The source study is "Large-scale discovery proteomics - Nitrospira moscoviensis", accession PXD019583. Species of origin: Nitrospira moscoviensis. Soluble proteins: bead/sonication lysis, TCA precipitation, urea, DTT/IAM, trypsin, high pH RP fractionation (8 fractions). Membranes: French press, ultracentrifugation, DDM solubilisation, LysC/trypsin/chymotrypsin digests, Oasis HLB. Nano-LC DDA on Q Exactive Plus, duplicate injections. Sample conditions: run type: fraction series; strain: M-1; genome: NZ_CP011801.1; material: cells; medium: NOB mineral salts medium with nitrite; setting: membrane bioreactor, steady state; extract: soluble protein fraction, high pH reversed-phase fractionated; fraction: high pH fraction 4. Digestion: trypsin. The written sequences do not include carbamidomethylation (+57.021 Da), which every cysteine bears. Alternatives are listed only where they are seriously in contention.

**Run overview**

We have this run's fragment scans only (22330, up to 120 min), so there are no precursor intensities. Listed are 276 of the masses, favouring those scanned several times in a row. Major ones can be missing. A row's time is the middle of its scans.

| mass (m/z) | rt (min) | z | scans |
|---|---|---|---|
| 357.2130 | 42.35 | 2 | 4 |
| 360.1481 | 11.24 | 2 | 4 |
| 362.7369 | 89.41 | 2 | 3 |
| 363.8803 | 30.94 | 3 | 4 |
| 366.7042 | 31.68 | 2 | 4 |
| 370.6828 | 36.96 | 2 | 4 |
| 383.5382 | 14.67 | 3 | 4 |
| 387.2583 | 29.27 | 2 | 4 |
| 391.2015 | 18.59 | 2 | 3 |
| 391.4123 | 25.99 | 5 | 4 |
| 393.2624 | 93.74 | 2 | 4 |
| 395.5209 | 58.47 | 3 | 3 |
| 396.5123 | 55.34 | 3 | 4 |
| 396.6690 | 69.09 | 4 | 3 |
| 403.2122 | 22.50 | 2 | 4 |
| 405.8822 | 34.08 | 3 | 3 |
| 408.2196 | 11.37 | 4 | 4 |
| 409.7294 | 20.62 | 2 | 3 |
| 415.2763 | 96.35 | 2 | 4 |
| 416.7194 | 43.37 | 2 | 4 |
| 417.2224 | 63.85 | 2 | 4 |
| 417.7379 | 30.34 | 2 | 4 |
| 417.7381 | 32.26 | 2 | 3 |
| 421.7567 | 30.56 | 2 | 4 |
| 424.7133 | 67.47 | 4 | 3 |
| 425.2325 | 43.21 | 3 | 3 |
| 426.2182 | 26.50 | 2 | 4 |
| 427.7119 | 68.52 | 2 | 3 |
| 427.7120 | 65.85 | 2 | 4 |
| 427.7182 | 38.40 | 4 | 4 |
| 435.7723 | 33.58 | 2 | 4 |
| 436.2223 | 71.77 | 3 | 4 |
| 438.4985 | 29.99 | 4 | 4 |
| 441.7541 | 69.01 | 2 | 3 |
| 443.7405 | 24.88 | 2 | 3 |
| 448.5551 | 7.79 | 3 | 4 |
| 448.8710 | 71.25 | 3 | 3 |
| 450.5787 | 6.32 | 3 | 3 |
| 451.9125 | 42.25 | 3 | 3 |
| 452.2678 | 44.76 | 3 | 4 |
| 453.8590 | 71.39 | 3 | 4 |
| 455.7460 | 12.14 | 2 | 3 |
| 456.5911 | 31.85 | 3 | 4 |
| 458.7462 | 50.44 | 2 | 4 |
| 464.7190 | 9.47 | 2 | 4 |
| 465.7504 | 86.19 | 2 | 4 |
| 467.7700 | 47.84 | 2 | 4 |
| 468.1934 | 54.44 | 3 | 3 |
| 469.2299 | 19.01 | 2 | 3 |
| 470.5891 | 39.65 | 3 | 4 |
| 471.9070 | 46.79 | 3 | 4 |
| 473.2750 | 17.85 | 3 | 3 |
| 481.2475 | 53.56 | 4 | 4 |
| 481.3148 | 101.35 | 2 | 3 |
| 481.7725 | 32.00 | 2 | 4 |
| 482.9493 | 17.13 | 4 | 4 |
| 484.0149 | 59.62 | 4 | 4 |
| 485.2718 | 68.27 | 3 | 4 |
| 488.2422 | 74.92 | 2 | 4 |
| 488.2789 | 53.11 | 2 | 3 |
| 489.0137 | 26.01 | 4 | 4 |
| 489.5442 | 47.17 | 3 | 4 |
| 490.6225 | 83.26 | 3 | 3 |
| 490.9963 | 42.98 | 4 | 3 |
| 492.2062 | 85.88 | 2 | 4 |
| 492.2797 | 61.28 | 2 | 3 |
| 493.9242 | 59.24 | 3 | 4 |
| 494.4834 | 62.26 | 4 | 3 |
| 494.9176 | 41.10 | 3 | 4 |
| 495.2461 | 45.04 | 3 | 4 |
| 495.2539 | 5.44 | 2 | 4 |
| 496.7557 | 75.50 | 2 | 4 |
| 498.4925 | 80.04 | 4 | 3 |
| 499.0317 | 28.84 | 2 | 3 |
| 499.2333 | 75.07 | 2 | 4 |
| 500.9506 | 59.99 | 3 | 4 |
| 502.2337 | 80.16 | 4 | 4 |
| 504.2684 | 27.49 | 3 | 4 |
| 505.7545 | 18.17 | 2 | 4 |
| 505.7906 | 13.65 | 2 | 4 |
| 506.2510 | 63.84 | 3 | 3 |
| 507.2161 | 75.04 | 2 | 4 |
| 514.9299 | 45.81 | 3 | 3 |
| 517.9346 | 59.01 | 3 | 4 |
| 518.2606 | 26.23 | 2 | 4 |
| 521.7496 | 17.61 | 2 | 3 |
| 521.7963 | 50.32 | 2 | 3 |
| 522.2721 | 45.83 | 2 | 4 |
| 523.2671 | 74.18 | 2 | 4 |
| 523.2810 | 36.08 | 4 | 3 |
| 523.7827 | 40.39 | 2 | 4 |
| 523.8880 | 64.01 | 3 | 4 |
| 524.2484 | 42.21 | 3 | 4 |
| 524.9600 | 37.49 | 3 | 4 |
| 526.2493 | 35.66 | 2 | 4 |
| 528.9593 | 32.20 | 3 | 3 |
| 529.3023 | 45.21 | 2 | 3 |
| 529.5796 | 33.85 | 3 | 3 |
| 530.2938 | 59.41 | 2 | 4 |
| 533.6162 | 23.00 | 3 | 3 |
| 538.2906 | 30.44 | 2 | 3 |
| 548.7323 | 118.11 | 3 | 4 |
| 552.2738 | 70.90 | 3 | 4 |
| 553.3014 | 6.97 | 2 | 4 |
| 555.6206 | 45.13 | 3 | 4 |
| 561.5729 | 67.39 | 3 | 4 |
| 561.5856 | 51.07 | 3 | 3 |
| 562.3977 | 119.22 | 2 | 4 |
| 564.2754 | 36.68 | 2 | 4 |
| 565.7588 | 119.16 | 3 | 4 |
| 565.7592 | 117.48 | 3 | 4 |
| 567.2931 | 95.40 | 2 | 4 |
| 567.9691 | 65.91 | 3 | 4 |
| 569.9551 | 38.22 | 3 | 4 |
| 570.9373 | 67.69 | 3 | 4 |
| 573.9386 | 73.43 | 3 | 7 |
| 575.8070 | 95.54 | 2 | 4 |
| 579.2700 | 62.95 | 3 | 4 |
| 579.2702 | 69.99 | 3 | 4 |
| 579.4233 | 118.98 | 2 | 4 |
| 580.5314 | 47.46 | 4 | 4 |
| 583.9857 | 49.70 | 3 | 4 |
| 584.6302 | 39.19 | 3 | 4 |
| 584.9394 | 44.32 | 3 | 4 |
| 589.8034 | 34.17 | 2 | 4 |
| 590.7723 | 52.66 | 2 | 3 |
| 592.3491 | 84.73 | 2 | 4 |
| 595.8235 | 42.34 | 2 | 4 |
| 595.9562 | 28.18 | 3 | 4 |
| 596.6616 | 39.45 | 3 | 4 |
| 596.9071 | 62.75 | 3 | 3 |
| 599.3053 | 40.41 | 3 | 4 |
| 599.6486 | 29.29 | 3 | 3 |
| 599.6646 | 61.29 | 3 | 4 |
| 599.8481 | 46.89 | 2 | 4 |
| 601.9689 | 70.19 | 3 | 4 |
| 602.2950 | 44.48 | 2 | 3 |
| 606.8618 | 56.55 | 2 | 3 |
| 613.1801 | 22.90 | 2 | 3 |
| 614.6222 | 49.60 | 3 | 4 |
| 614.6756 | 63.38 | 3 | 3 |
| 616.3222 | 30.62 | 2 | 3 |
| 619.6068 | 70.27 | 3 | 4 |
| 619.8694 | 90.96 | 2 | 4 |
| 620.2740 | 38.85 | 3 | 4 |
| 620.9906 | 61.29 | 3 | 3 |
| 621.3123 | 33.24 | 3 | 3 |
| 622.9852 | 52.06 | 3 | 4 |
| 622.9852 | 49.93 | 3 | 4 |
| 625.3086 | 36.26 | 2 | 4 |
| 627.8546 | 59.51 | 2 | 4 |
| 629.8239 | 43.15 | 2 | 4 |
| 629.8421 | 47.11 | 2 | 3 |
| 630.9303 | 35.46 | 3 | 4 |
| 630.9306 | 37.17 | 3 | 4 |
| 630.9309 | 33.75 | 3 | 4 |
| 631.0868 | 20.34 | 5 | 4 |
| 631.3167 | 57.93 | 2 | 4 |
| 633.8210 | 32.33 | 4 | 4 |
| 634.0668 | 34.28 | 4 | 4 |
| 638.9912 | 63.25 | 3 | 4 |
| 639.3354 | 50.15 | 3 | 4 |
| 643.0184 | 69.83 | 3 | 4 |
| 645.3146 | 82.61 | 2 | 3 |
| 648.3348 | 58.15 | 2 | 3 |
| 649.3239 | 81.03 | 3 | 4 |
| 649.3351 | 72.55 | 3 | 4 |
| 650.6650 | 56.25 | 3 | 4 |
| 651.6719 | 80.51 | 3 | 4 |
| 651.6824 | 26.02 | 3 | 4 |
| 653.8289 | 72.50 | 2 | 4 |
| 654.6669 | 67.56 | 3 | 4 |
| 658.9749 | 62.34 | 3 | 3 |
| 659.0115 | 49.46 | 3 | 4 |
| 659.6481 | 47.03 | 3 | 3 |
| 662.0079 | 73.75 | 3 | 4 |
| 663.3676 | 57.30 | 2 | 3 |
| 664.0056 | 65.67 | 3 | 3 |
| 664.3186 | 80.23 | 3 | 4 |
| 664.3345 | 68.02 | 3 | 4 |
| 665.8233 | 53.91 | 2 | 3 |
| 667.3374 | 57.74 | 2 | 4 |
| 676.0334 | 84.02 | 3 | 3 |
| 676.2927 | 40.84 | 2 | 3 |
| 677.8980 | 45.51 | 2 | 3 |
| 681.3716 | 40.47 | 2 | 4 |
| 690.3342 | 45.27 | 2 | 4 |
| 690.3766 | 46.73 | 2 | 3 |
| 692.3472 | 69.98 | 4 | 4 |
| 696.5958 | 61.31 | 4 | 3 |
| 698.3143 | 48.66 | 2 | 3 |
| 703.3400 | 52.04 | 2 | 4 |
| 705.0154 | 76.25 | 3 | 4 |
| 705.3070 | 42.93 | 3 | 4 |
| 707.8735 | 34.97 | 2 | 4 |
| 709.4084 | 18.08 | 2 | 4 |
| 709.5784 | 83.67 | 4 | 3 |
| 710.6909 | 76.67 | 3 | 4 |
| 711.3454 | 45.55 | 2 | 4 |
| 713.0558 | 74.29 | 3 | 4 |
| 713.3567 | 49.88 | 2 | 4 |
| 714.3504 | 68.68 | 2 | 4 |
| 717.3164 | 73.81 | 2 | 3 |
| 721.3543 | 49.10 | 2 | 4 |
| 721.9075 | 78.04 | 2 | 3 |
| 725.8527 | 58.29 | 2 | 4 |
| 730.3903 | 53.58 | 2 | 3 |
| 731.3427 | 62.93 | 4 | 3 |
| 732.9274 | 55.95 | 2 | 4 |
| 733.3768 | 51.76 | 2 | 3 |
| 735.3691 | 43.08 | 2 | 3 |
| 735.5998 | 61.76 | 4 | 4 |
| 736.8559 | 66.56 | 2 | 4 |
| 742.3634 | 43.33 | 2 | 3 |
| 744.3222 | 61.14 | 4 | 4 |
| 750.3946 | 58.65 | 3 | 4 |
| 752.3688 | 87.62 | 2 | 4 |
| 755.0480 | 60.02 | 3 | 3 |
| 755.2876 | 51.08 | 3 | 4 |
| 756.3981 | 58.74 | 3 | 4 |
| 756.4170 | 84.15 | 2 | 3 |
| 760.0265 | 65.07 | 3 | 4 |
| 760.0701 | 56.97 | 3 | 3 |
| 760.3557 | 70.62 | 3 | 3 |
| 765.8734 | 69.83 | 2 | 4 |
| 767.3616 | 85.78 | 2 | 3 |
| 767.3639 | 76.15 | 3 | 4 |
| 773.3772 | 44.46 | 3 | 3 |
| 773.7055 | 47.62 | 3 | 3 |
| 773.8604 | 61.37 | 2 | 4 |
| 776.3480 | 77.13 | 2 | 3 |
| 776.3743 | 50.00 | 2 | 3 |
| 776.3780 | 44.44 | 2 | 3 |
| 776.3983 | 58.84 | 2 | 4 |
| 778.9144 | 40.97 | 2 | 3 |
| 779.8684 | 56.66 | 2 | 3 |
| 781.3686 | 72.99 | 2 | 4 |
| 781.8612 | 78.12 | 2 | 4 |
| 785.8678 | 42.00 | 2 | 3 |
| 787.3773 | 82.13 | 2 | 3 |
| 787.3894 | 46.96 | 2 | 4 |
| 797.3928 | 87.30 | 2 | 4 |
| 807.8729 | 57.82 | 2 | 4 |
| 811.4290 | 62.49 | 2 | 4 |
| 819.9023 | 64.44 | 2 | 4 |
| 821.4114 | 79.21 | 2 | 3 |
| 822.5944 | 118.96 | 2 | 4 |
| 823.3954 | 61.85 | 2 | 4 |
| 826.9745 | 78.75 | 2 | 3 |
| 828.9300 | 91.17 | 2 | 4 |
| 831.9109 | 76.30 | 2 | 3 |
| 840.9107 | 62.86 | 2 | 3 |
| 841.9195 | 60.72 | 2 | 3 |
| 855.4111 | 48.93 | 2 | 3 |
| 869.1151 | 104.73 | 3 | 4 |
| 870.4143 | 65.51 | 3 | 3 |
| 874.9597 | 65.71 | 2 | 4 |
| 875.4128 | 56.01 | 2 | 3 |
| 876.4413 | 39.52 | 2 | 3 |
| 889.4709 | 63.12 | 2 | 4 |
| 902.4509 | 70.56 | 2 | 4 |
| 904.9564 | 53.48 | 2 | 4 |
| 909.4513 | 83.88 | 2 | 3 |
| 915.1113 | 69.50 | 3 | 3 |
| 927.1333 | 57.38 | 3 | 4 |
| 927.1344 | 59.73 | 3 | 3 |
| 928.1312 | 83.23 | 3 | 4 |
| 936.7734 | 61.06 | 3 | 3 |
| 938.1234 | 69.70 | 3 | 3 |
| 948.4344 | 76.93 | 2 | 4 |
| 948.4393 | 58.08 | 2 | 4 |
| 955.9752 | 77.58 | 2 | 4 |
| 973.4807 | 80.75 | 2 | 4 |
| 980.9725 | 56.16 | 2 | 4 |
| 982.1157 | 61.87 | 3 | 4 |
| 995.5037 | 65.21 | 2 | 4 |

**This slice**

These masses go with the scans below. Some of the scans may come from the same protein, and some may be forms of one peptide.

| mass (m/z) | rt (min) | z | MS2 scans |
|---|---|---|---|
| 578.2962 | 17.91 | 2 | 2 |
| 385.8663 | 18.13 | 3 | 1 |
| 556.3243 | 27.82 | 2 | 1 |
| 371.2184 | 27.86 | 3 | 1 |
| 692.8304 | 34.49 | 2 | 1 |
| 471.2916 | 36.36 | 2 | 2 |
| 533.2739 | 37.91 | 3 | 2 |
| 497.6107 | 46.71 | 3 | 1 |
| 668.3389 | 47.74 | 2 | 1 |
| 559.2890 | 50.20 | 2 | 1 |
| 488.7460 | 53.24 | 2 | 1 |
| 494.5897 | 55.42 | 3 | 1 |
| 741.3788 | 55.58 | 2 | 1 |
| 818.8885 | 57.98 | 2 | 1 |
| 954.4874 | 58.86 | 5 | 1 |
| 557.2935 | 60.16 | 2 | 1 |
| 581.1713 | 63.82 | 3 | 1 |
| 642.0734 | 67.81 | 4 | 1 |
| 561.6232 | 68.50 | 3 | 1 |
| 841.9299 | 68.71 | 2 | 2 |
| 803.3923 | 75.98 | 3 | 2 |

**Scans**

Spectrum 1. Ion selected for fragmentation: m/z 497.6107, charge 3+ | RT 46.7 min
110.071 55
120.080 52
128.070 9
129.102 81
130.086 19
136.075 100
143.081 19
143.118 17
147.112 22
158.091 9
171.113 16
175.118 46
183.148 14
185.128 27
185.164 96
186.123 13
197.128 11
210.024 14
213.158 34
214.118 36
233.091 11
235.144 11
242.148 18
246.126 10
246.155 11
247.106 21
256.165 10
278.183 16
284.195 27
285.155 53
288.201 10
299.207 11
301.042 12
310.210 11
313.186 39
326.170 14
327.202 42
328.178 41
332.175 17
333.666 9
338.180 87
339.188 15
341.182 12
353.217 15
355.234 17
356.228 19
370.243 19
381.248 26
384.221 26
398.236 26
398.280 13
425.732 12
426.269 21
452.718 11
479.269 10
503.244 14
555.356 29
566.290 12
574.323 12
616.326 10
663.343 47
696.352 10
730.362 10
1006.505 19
Interpreted peaks:
| m/z | ion |
|---|---|
| 175.12 | y1 |
| 338.18 | y2 |
| 566.29 | y4 |
| 663.34 | y5 |
| 332.18 | y5²⁺ |
| 1006.51 | y8 |
| 213.16 | b2 |
| 158.09 | y1-NH3 |
| 185.16 | a2 |
| 326.17 | internal-PLD |
| 136.08 | imm Y |
Sequence: VLSGKTEIPLDYR, 0.99

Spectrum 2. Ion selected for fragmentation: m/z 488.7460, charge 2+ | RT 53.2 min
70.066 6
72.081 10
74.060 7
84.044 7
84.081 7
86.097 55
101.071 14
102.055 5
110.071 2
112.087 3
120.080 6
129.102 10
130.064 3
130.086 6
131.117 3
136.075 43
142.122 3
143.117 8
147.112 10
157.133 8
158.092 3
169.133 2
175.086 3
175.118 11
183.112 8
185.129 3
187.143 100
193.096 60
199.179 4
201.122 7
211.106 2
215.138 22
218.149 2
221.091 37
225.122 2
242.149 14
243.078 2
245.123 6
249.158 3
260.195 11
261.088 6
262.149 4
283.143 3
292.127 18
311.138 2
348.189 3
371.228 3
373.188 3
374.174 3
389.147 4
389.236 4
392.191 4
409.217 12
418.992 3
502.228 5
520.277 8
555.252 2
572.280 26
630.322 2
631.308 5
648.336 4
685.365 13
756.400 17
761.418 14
Interpreted peaks:
| m/z | ion |
|---|---|
| 175.12 | y1 |
| 262.15 | y2 |
| 409.22 | y3 |
| 572.28 | y4 |
| 685.37 | y5 |
| 756.40 | y6 |
| 221.09 | b2 |
| 292.13 | b3 |
| 158.09 | y1-NH3 |
| 245.12 | y2-NH3 |
| 392.19 | y3-NH3 |
| 555.25 | y4-NH3 |
| 193.10 | a2 |
| 157.13 | internal-AL-CO |
| 185.13 | internal-AL |
| 283.14 | internal-YF-CO |
| 311.14 | internal-YF |
| 348.19 | internal-YAL |
| 86.10 | imm L/I |
| 112.09 | imm R-NH3 |
| 120.08 | imm F |
| 136.08 | imm Y |
Sequence: GYALYFSR, 0.99
Likely interfering peptide: TLLQMELK, 2+, precursor 488.28. Ions: y1 147.11, b2 215.14, y2 260.20, y3 389.24, y4 520.28, y5 648.34, y6 761.42

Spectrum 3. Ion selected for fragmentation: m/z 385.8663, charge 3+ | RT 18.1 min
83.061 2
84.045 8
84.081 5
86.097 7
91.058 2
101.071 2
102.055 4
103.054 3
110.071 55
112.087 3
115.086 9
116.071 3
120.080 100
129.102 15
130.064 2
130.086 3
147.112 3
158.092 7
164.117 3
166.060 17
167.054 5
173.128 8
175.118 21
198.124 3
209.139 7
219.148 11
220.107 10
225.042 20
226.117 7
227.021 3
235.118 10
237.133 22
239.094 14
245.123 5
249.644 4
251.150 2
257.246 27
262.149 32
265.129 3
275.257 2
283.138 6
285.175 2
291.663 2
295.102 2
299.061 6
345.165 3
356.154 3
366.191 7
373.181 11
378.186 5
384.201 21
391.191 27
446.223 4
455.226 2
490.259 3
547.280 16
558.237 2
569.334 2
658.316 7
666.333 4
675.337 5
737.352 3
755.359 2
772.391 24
Interpreted peaks:
| m/z | ion |
|---|---|
| 175.12 | y1 |
| 262.15 | y2 |
| 391.19 | y3 |
| 490.26 | y4 |
| 547.28 | y5 |
| 675.34 | y6 |
| 772.39 | y7 |
| 455.23 | y8²⁺ |
| 384.20 | b3 |
| 666.33 | b6 |
| 158.09 | y1-NH3 |
| 245.12 | y2-NH3 |
| 373.18 | y3-H2O |
| 658.32 | y6-NH3 |
| 755.36 | y7-NH3 |
| 378.19 | y7-NH3²⁺ |
| 446.22 | y8-H2O²⁺ |
| 366.19 | b3-H2O |
| 219.15 | a2 |
| 198.12 | internal-PQ-CO |
| 209.14 | internal-VH-CO |
| 226.12 | internal-PQ |
| 235.12 | internal-HP |
| 237.13 | internal-VH |
| 283.14 | internal-PQG |
| 84.05 | imm E-H2O |
| 101.07 | imm Q |
| 102.06 | imm E |
| 110.07 | imm H |
| 112.09 | imm R-NH3 |
| 120.08 | imm F |
Sequence: FVHPQGVESR, 0.99

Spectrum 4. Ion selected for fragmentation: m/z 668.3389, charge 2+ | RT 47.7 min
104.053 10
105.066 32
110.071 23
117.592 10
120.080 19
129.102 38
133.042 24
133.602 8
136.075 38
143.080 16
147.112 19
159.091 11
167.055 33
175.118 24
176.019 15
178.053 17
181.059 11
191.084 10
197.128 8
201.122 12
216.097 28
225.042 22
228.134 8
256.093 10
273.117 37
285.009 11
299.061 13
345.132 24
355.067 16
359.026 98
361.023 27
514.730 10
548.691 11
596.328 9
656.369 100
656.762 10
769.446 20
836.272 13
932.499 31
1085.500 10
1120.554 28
Interpreted peaks:
| m/z | ion |
|---|---|
| 175.12 | y1 |
| 656.37 | y6 |
| 769.45 | y7 |
| 216.10 | b2 |
| 273.12 | b3 |
| 256.09 | b3-NH3 |
| 104.05 | imm M |
| 136.08 | imm Y |
Sequence: SQGMYLPPVTSR, 0.90

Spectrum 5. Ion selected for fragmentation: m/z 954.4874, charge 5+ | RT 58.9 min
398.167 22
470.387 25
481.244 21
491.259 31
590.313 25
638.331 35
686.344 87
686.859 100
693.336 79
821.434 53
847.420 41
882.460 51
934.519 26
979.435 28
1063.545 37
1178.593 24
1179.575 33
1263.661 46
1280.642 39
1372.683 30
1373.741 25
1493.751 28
Interpreted peaks: no assignments
Sequence: not identified

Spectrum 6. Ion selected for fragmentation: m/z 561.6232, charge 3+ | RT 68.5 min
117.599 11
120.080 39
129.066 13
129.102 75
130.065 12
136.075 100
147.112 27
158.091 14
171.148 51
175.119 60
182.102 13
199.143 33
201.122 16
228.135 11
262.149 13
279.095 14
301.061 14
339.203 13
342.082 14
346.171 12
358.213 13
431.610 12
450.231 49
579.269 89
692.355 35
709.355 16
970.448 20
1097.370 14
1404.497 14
Interpreted peaks:
| m/z | ion |
|---|---|
| 175.12 | y1 |
| 262.15 | y2 |
| 182.10 | y3²⁺ |
| 450.23 | y4 |
| 579.27 | y5 |
| 692.36 | y6 |
| 970.45 | y8 |
| 199.14 | b2 |
| 158.09 | y1-NH3 |
| 346.17 | y3-NH3 |
| 339.20 | b4-H2O |
| 171.15 | a2 |
| 201.12 | internal-IS |
| 279.10 | internal-DY |
| 136.08 | imm Y |
Sequence: VVSAISGVDYLESTSR, 0.99

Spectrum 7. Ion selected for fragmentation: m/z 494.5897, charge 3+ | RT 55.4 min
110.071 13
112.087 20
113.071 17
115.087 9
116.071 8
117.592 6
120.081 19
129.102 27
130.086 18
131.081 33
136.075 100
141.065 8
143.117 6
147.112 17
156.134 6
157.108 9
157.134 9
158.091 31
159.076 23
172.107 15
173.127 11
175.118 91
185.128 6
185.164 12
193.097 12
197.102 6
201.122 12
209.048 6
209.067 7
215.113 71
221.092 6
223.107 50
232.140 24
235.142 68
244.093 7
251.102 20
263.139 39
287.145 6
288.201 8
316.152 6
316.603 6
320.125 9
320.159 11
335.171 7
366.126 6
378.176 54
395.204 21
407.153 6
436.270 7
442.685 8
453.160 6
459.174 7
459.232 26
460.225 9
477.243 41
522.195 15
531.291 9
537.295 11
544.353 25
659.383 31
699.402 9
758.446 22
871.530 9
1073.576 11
Interpreted peaks:
| m/z | ion |
|---|---|
| 147.11 | y1 |
| 544.35 | y4 |
| 659.38 | y5 |
| 758.45 | y6 |
| 871.53 | y7 |
| 436.27 | y7²⁺ |
| 1073.58 | y9 |
| 537.30 | y9²⁺ |
| 159.08 | b2 |
| 129.10 | y1-H2O |
| 130.09 | y1-NH3 |
| 141.07 | b2-H2O |
| 131.08 | a2 |
| 366.13 | internal-YSD |
| 453.16 | internal-SYSD |
| 112.09 | imm R-NH3 |
| 136.08 | imm Y |
Sequence: ASSYSDLVDQLRK, 0.99

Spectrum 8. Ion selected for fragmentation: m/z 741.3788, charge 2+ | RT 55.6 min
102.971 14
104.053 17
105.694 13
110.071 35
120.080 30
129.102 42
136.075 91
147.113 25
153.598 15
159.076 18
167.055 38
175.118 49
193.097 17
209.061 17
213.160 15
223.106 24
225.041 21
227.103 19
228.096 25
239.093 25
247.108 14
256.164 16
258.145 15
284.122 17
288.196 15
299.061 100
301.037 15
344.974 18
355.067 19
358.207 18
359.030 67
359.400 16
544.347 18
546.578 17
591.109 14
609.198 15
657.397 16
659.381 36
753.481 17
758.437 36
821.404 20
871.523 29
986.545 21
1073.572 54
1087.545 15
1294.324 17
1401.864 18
Same neutral mass as scan 7, in a different charge state and at about the same time. Shared peaks include that scan's b2, y1, y4, y5, y6, y7 and y9.
Interpreted peaks:
| m/z | ion |
|---|---|
| 147.11 | y1 |
| 544.35 | y4 |
| 659.38 | y5 |
| 758.44 | y6 |
| 871.52 | y7 |
| 986.55 | y8 |
| 1073.57 | y9 |
| 159.08 | b2 |
| 129.10 | y1-H2O |
| 228.10 | b3-H2O |
| 136.08 | imm Y |
Sequence: ASSYSDLVDQLRK, 0.99

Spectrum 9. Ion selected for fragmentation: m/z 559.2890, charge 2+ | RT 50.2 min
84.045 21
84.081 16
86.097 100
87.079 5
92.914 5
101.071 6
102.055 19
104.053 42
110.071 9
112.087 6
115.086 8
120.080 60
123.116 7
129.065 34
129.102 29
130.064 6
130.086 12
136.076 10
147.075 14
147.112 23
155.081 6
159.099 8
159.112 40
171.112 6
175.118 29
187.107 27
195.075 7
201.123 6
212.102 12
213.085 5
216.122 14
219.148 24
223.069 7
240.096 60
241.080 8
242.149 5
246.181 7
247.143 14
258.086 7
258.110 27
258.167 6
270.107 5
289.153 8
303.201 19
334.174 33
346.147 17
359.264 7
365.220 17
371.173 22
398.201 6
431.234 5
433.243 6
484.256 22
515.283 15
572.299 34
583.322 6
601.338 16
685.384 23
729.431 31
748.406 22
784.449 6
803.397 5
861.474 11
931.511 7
Interpreted peaks:
| m/z | ion |
|---|---|
| 147.11 | y1 |
| 246.18 | y2 |
| 359.26 | y3 |
| 729.43 | y6 |
| 365.22 | y6²⁺ |
| 258.11 | b2 |
| 129.10 | y1-H2O |
| 130.09 | y1-NH3 |
| 240.10 | b2-H2O |
| 241.08 | b2-NH3 |
| 102.06 | a1 |
| 371.17 | internal-PCL |
| 484.26 | internal-PCLL |
| 583.32 | internal-PCLLV |
| 84.05 | imm E-H2O |
| 84.08 | imm K-NH3 |
| 86.10 | imm L/I |
| 101.07 | imm Q |
| 104.05 | imm M |
Sequence: EQMPCLLVK, 0.99

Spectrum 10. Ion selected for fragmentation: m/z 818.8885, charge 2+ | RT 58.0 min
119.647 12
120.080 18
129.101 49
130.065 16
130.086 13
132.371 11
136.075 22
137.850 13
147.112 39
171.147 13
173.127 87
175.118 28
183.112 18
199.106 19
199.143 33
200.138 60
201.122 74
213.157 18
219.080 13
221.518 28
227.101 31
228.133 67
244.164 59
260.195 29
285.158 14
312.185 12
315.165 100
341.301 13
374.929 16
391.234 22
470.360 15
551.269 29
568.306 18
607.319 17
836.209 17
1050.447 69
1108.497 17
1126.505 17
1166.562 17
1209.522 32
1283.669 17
Interpreted peaks:
| m/z | ion |
|---|---|
| 147.11 | y1 |
| 244.16 | y2 |
| 391.23 | y3 |
| 551.27 | y4 |
| 1050.45 | y9 |
| 201.12 | b2 |
| 315.17 | b3 |
| 129.10 | y1-H2O |
| 130.09 | y1-NH3 |
| 183.11 | b2-H2O |
| 568.31 | b6-H2O |
| 173.13 | a2 |
| 199.11 | internal-TP |
| 200.14 | internal-IN-CO |
| 227.10 | internal-PE |
| 228.13 | internal-IN |
| 120.08 | imm F |
Sequence: SINIGTPEASDCFPK as its M+1 isotope, 0.99

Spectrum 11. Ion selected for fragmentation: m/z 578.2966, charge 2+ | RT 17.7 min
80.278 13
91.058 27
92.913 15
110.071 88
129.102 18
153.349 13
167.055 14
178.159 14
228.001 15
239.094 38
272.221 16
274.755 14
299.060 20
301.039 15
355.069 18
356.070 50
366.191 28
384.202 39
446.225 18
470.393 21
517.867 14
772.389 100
Interpreted peaks:
| m/z | ion |
|---|---|
| 772.39 | y7 |
| 384.20 | b3 |
| 446.23 | y8-H2O²⁺ |
| 366.19 | b3-H2O |
| 110.07 | imm H |
Sequence: FVHPQGVESR, 0.60

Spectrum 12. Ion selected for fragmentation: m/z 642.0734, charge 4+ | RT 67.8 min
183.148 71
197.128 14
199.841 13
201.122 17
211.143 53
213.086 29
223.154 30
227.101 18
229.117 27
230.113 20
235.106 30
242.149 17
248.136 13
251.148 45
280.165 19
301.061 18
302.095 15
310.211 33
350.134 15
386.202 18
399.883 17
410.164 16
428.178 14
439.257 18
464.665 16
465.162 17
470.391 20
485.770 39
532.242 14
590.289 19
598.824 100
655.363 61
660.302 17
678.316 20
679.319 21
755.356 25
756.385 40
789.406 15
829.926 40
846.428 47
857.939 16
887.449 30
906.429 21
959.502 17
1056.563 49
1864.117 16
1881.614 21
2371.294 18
Interpreted peaks:
| m/z | ion |
|---|---|
| 485.77 | y8²⁺ |
| 598.82 | y10²⁺ |
| 655.36 | y11²⁺ |
| 756.39 | y13²⁺ |
| 829.93 | y14²⁺ |
| 887.45 | y15²⁺ |
| 251.15 | b2 |
| 678.32 | b6 |
| 906.43 | b8 |
| 532.24 | b5-H2O |
| 660.30 | b6-H2O |
| 223.15 | a2 |
| 350.13 | internal-DFS |
| 428.18 | internal-PDSQ |
| 465.16 | internal-DFSD |
| 679.32 | b6+i |
Sequence: HIPDSQIDFSDIPEATEPQLRR as its M+1 isotope, 0.90

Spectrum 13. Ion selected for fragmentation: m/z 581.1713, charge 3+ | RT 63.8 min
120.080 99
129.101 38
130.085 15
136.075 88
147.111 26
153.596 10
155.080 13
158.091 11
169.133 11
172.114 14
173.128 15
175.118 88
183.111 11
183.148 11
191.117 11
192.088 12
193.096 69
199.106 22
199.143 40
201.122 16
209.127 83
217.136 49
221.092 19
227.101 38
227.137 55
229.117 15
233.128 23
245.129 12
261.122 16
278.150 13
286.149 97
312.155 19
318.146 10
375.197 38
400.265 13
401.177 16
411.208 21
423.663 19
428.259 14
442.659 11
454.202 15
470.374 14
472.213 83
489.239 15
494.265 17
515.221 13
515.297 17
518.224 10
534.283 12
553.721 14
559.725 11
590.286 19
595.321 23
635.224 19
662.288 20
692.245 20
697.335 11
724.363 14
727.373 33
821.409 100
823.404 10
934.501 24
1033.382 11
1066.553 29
Interpreted peaks: no assignments
Sequence: unassigned

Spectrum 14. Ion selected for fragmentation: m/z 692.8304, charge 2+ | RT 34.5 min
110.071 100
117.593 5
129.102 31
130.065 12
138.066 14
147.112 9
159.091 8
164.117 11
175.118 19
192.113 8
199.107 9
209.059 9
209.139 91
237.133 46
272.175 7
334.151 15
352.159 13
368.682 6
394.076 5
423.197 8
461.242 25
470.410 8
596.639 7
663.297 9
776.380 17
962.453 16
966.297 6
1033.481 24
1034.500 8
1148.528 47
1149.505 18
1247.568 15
Interpreted peaks:
| m/z | ion |
|---|---|
| 175.12 | y1 |
| 461.24 | y4 |
| 663.30 | y6 |
| 776.38 | y7 |
| 962.45 | y8 |
| 1033.48 | y9 |
| 1148.53 | y10 |
| 1247.57 | y11 |
| 237.13 | b2 |
| 352.16 | b3 |
| 423.20 | b4 |
| 334.15 | b3-H2O |
| 209.14 | a2 |
| 110.07 | imm H |
| 159.09 | imm W |
Sequence: HVDAWLSDQSAR, 0.99

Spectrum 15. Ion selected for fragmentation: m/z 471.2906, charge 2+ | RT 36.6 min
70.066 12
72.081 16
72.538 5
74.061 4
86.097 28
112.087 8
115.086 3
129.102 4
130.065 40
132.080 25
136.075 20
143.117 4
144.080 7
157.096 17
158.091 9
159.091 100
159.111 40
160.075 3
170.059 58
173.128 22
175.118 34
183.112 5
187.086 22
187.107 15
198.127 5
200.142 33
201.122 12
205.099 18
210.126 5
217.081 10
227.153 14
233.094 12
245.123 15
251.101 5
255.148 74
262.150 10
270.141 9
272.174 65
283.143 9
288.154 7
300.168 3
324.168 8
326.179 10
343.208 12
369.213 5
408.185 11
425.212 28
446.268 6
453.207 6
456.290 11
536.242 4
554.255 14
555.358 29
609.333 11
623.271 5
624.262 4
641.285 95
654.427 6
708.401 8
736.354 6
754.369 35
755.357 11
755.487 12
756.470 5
Interpreted peaks:
| m/z | ion |
|---|---|
| 175.12 | y1 |
| 343.21 | y3 |
| 456.29 | y4 |
| 555.36 | y5 |
| 654.43 | y6 |
| 187.11 | b2 |
| 288.15 | b3 |
| 158.09 | y1-NH3 |
| 326.18 | y3-NH3 |
| 270.14 | b3-H2O |
| 369.21 | b4-H2O |
| 159.11 | a2 |
| 70.07 | imm P |
| 72.08 | imm V |
| 74.06 | imm T |
| 86.10 | imm L/I |
| 112.09 | imm R-NH3 |
Sequence: SVTVVIPAR, 0.99
Likely interfering peptide: WLSEYSR, 2+, precursor 470.73. Ions: y2 262.15, b2 300.17, y3 425.21, y4 554.26, y5 641.29, y6 754.37

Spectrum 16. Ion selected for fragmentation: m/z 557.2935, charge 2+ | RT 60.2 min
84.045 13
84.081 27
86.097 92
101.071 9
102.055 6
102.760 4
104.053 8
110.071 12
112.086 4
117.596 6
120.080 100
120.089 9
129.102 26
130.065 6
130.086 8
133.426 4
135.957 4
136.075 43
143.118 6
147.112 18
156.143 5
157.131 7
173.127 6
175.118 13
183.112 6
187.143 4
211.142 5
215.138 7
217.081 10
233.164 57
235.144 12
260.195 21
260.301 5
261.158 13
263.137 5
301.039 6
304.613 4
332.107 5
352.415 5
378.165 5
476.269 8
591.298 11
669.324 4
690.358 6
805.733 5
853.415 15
Interpreted peaks:
| m/z | ion |
|---|---|
| 147.11 | y1 |
| 260.20 | y2 |
| 476.27 | y4 |
| 591.30 | y5 |
| 690.36 | y6 |
| 853.42 | y7 |
| 261.16 | b2 |
| 129.10 | y1-H2O |
| 130.09 | y1-NH3 |
| 233.16 | a2 |
| 217.08 | internal-DT |
| 235.14 | internal-YV-CO |
| 263.14 | internal-YV |
| 332.11 | internal-DTD |
| 378.17 | internal-YVD |
| 84.08 | imm K-NH3 |
| 86.10 | imm L/I |
| 120.08 | imm F |
| 136.08 | imm Y |
Sequence: FLYVDTDLK, 0.99

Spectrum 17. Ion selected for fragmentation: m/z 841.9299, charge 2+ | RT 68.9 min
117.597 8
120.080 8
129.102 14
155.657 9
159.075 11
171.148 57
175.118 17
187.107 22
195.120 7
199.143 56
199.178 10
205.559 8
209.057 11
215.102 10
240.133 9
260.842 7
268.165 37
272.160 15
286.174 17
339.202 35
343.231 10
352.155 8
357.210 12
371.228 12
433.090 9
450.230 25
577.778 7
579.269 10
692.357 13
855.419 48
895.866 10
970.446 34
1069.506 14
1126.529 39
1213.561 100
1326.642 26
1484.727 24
Same neutral mass as scan 6, at another charge and at about the same time. Shared peaks include that scan's b2, y1, y4, y5, y6 and y8.
Interpreted peaks:
| m/z | ion |
|---|---|
| 175.12 | y1 |
| 450.23 | y4 |
| 579.27 | y5 |
| 692.36 | y6 |
| 855.42 | y7 |
| 970.45 | y8 |
| 1069.51 | y9 |
| 1126.53 | y10 |
| 1213.56 | y11 |
| 1326.64 | y12 |
| 1484.73 | y14 |
| 199.14 | b2 |
| 286.17 | b3 |
| 357.21 | b4 |
| 268.17 | b3-H2O |
| 339.20 | b4-H2O |
| 171.15 | a2 |
| 159.08 | internal-SA |
| 187.11 | internal-VS |
| 215.10 | internal-VD |
| 272.16 | internal-SAI |
| 371.23 | internal-VSAI |
Sequence: VVSAISGVDYLESTSR, 0.99

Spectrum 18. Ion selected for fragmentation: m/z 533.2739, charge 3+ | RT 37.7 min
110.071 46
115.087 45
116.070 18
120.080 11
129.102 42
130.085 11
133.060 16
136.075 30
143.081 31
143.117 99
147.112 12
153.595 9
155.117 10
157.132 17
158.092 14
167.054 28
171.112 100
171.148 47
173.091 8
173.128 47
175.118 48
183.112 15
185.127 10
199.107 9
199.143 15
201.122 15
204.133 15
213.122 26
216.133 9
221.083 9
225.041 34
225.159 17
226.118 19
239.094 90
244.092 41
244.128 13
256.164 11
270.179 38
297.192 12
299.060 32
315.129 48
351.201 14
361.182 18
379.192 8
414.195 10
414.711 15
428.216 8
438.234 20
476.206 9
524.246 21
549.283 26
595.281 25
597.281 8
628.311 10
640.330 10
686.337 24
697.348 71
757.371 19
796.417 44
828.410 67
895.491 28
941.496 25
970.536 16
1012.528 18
Interpreted peaks:
| m/z | ion |
|---|---|
| 175.12 | y1 |
| 549.28 | y4 |
| 686.34 | y5 |
| 757.37 | y6 |
| 379.19 | y6²⁺ |
| 828.41 | y7 |
| 414.71 | y7²⁺ |
| 941.50 | y8 |
| 1012.53 | y9 |
| 628.31 | y11²⁺ |
| 143.08 | b2 |
| 244.13 | b3 |
| 158.09 | y1-NH3 |
| 226.12 | b3-H2O |
| 115.09 | a2 |
| 216.13 | a3 |
| 256.16 | internal-AIA |
| 315.13 | internal-DQA |
| 414.20 | internal-VDQA |
| 110.07 | imm H |
Sequence: AATVDQAIAAHCTIR, 0.99
Likely interfering peptide: AVVVGTTSFGK, 2+, precursor 533.30. Ions: y1 147.11, b2 171.11, y2 204.13, b3 270.18, y3 351.20, y4 438.23, y6 640.33, y7 697.35, y8 796.42

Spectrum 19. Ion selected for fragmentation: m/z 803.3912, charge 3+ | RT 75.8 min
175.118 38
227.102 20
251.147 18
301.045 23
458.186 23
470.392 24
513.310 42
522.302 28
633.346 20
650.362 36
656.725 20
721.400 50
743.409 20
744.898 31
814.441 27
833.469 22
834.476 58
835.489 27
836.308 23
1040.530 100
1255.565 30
Interpreted peaks:
| m/z | ion |
|---|---|
| 175.12 | y1 |
| 513.31 | y4 |
| 743.41 | y6 |
| 814.44 | y7 |
| 1040.53 | y9 |
| 251.15 | b2 |
| 1255.57 | b11 |
| 227.10 | internal-PE |
Sequence: HIPDSQIDFSDIPEATEPQLR, 0.90

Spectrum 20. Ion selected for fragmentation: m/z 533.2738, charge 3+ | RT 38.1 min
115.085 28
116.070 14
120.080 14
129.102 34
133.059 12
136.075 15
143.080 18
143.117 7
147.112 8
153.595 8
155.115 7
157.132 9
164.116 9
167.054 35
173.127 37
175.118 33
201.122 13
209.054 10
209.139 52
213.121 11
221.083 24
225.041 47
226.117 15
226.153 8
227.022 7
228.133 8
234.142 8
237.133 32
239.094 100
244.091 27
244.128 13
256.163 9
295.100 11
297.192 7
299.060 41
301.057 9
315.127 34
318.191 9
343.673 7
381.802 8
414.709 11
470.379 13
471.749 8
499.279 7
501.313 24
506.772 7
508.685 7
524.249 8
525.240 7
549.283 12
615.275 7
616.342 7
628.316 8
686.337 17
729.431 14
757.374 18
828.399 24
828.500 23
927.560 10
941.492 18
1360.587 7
Same precursor as scan 18 and at about the same time. The peaks in common include scan 18's y1, y4, y5, y6, y7, y7²⁺, y8 and y11²⁺.
Interpreted peaks:
| m/z | ion |
|---|---|
| 175.12 | y1 |
| 549.28 | y4 |
| 686.34 | y5 |
| 343.67 | y5²⁺ |
| 757.37 | y6 |
| 828.40 | y7 |
| 414.71 | y7²⁺ |
| 941.49 | y8 |
| 506.77 | y9²⁺ |
| 628.32 | y11²⁺ |
| 143.08 | b2 |
| 244.13 | b3 |
| 226.12 | b3-H2O |
| 115.09 | a2 |
| 256.16 | internal-AIA |
| 315.13 | internal-DQA |
Sequence: AATVDQAIAAHCTIR, 0.99

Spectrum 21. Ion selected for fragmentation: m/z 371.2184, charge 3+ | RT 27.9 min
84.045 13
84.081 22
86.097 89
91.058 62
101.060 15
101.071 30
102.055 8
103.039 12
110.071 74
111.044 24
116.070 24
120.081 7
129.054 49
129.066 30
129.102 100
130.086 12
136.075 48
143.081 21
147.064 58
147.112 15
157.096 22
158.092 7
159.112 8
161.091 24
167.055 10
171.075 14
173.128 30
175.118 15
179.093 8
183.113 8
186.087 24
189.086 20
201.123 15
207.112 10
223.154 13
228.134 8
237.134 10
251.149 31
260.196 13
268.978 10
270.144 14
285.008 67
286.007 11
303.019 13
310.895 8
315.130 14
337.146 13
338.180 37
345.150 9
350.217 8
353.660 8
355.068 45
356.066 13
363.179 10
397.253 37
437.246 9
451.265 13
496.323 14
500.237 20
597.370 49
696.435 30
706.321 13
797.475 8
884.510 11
Interpreted peaks:
| m/z | ion |
|---|---|
| 147.11 | y1 |
| 260.20 | y2 |
| 397.25 | y3 |
| 496.32 | y4 |
| 597.37 | y5 |
| 696.44 | y6 |
| 884.51 | y8 |
| 129.07 | b2 |
| 228.13 | b3 |
| 129.10 | y1-H2O |
| 130.09 | y1-NH3 |
| 101.07 | a2 |
| 338.18 | internal-TVH |
| 350.22 | internal-VHL |
| 437.25 | internal-VTVH |
| 451.27 | internal-TVHL |
| 84.08 | imm K-NH3 |
| 86.10 | imm L/I |
| 110.07 | imm H |
Sequence: AGVSTVTVHLK, 0.99

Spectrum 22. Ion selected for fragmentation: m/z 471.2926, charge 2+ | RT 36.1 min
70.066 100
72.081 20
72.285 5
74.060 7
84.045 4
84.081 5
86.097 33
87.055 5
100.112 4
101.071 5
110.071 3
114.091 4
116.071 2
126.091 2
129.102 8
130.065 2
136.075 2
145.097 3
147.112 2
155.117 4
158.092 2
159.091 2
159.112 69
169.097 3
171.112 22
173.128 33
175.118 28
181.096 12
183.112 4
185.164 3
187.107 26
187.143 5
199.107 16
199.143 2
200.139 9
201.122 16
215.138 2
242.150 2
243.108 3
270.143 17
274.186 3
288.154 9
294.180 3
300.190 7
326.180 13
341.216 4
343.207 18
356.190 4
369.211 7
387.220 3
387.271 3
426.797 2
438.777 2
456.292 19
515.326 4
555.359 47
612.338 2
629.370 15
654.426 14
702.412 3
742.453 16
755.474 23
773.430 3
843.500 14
Same precursor as scan 15 and at about the same time. Recurring here: scan 15's b2, b3, y1, y3, y4, y5 and y6.
Interpreted peaks:
| m/z | ion |
|---|---|
| 175.12 | y1 |
| 343.21 | y3 |
| 456.29 | y4 |
| 555.36 | y5 |
| 654.43 | y6 |
| 755.47 | y7 |
| 187.11 | b2 |
| 288.15 | b3 |
| 387.22 | b4 |
| 158.09 | y1-NH3 |
| 326.18 | y3-NH3 |
| 169.10 | b2-H2O |
| 270.14 | b3-H2O |
| 369.21 | b4-H2O |
| 159.11 | a2 |
| 173.13 | internal-VT-CO |
| 183.11 | internal-VT-H2O |
| 199.14 | internal-VV |
| 201.12 | internal-VT |
| 300.19 | internal-VTV |
| 70.07 | imm P |
| 72.08 | imm V |
| 74.06 | imm T |
| 86.10 | imm L/I |
Sequence: SVTVVIPAR, 0.99
Likely interfering peptide: PTINQLVR, 2+, precursor 470.78. Ions: b2 199.11, y2 274.19, y3 387.27, y4 515.33, y5 629.37, y6 742.45, y7 843.50

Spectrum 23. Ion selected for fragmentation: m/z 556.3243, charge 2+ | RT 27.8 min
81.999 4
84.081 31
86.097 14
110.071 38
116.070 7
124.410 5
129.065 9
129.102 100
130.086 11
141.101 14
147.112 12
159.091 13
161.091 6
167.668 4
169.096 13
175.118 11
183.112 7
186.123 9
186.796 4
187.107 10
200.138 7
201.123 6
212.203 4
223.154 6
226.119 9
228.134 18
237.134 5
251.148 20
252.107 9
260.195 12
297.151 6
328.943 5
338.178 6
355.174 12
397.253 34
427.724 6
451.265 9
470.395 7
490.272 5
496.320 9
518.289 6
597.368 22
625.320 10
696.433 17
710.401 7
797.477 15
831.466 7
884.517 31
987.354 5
Same neutral mass as scan 21, at another charge and at about the same time. Shared peaks include that scan's b3, y1, y2, y3, y4, y5, y6 and y8.
Interpreted peaks:
| m/z | ion |
|---|---|
| 147.11 | y1 |
| 260.20 | y2 |
| 397.25 | y3 |
| 496.32 | y4 |
| 597.37 | y5 |
| 696.43 | y6 |
| 797.48 | y7 |
| 884.52 | y8 |
| 129.07 | b2 |
| 228.13 | b3 |
| 129.10 | y1-H2O |
| 130.09 | y1-NH3 |
| 297.15 | b4-H2O |
| 200.14 | a3 |
| 169.10 | internal-VS-H2O |
| 183.11 | internal-TV-H2O |
| 187.11 | internal-VS |
| 201.12 | internal-TV |
| 223.15 | internal-HL-CO |
| 237.13 | internal-VH |
| 251.15 | internal-HL |
| 338.18 | internal-TVH |
| 451.27 | internal-TVHL |
| 84.08 | imm K-NH3 |
| 86.10 | imm L/I |
| 110.07 | imm H |
Sequence: AGVSTVTVHLK, 0.99

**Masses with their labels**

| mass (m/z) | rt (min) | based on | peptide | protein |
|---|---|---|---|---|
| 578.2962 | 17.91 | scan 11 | FVHPQGVESR (uncertain) | Multidrug efflux system protein (A0A0K2G680), if the peptide is right |
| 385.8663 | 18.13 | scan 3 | FVHPQGVESR | Multidrug efflux system protein (A0A0K2G680) |
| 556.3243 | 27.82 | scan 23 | AGVSTVTVHLK | Multidrug efflux system protein (A0A0K2G680) |
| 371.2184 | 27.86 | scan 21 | AGVSTVTVHLK | Multidrug efflux system protein (A0A0K2G680) |
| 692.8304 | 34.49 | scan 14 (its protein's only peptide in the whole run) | HVDAWLSDQSAR | waaA (rests on one peptide) |
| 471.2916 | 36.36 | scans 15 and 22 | SVTVVIPAR | kdsB |
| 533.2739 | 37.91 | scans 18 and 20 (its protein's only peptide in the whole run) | AATVDQAIAAHCTIR | tpiA (rests on one peptide) |
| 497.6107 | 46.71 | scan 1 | VLSGKTEIPLDYR | Putative ABC transporter, auxiliary component, ATP-dependent toluene efflux transporter (A0A0K2G898) |
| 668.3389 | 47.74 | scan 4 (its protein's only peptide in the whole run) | SQGMYLPPVTSR | Photosynthesis system II assembly factor Ycf48/Hcf136-like domain-containing protein (A0A0K2GA26) (rests on one peptide) |
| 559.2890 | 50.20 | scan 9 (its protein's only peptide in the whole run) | EQMPCLLVK | CBS domain-containing protein (A0A0K2GI67) (rests on one peptide) |
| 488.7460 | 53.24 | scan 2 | GYALYFSR | kdsB |
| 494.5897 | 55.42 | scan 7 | ASSYSDLVDQLRK | Putative ABC transporter, auxiliary component, ATP-dependent toluene efflux transporter (A0A0K2G898) |
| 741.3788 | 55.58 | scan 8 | ASSYSDLVDQLRK | Putative ABC transporter, auxiliary component, ATP-dependent toluene efflux transporter (A0A0K2G898) |
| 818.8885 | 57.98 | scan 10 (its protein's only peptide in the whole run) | SINIGTPEASDCFPK as its M+1 isotope | Photosynthesis system II assembly factor Ycf48/Hcf136-like domain-containing protein (A0A0K2GA26) (rests on one peptide) |
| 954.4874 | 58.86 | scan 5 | no label | - |
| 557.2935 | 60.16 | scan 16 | FLYVDTDLK | Multidrug efflux system protein (A0A0K2G680) |
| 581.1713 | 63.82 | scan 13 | no label | - |
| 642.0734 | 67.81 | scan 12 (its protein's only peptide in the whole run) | HIPDSQIDFSDIPEATEPQLRR as its M+1 isotope | Uncharacterized protein (A0A0K2G9U7) (rests on one peptide) |
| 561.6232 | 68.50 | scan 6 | VVSAISGVDYLESTSR | Multidrug efflux system protein (A0A0K2G680) |
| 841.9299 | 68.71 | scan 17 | VVSAISGVDYLESTSR | Multidrug efflux system protein (A0A0K2G680) |
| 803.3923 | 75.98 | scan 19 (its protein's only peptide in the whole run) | HIPDSQIDFSDIPEATEPQLR | Uncharacterized protein (A0A0K2G9U7) (rests on one peptide) |

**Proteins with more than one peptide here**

- Scans 1, 7 and 8: 2 peptides of Putative ABC transporter, auxiliary component, ATP-dependent toluene efflux transporter (NITMOv2_0724, A0A0K2G898). These scans cover residues 152-164 and 198-210 of its 220 residues.
- Scans 2, 15 and 22: 2 peptides of 3-deoxy-manno-octulosonate cytidylyltransferase (kdsB, A0A0K2GFS3). These scans cover residues 7-15 and 153-160 of its 266 residues.
- Scans 3, 6, 16, 17, 21 and 23: 4 peptides of Multidrug efflux system protein (NITMOv2_0022, A0A0K2G680). These scans cover residues 71-97, 490-499 and 685-693 of its 1031 residues. Scan 11 may belong here too.
- Scans 4 and 10: 2 peptides of Photosynthesis system II assembly factor Ycf48/Hcf136-like domain-containing protein (NITMOv2_1373, A0A0K2GA26). These scans cover residues 628-639 and 775-789 of its 1035 residues.
- Scans 12 and 19: 2 peptides of Uncharacterized protein (NITMOv2_0933, A0A0K2G9U7). These scans cover residues 21-42 of its 97 residues.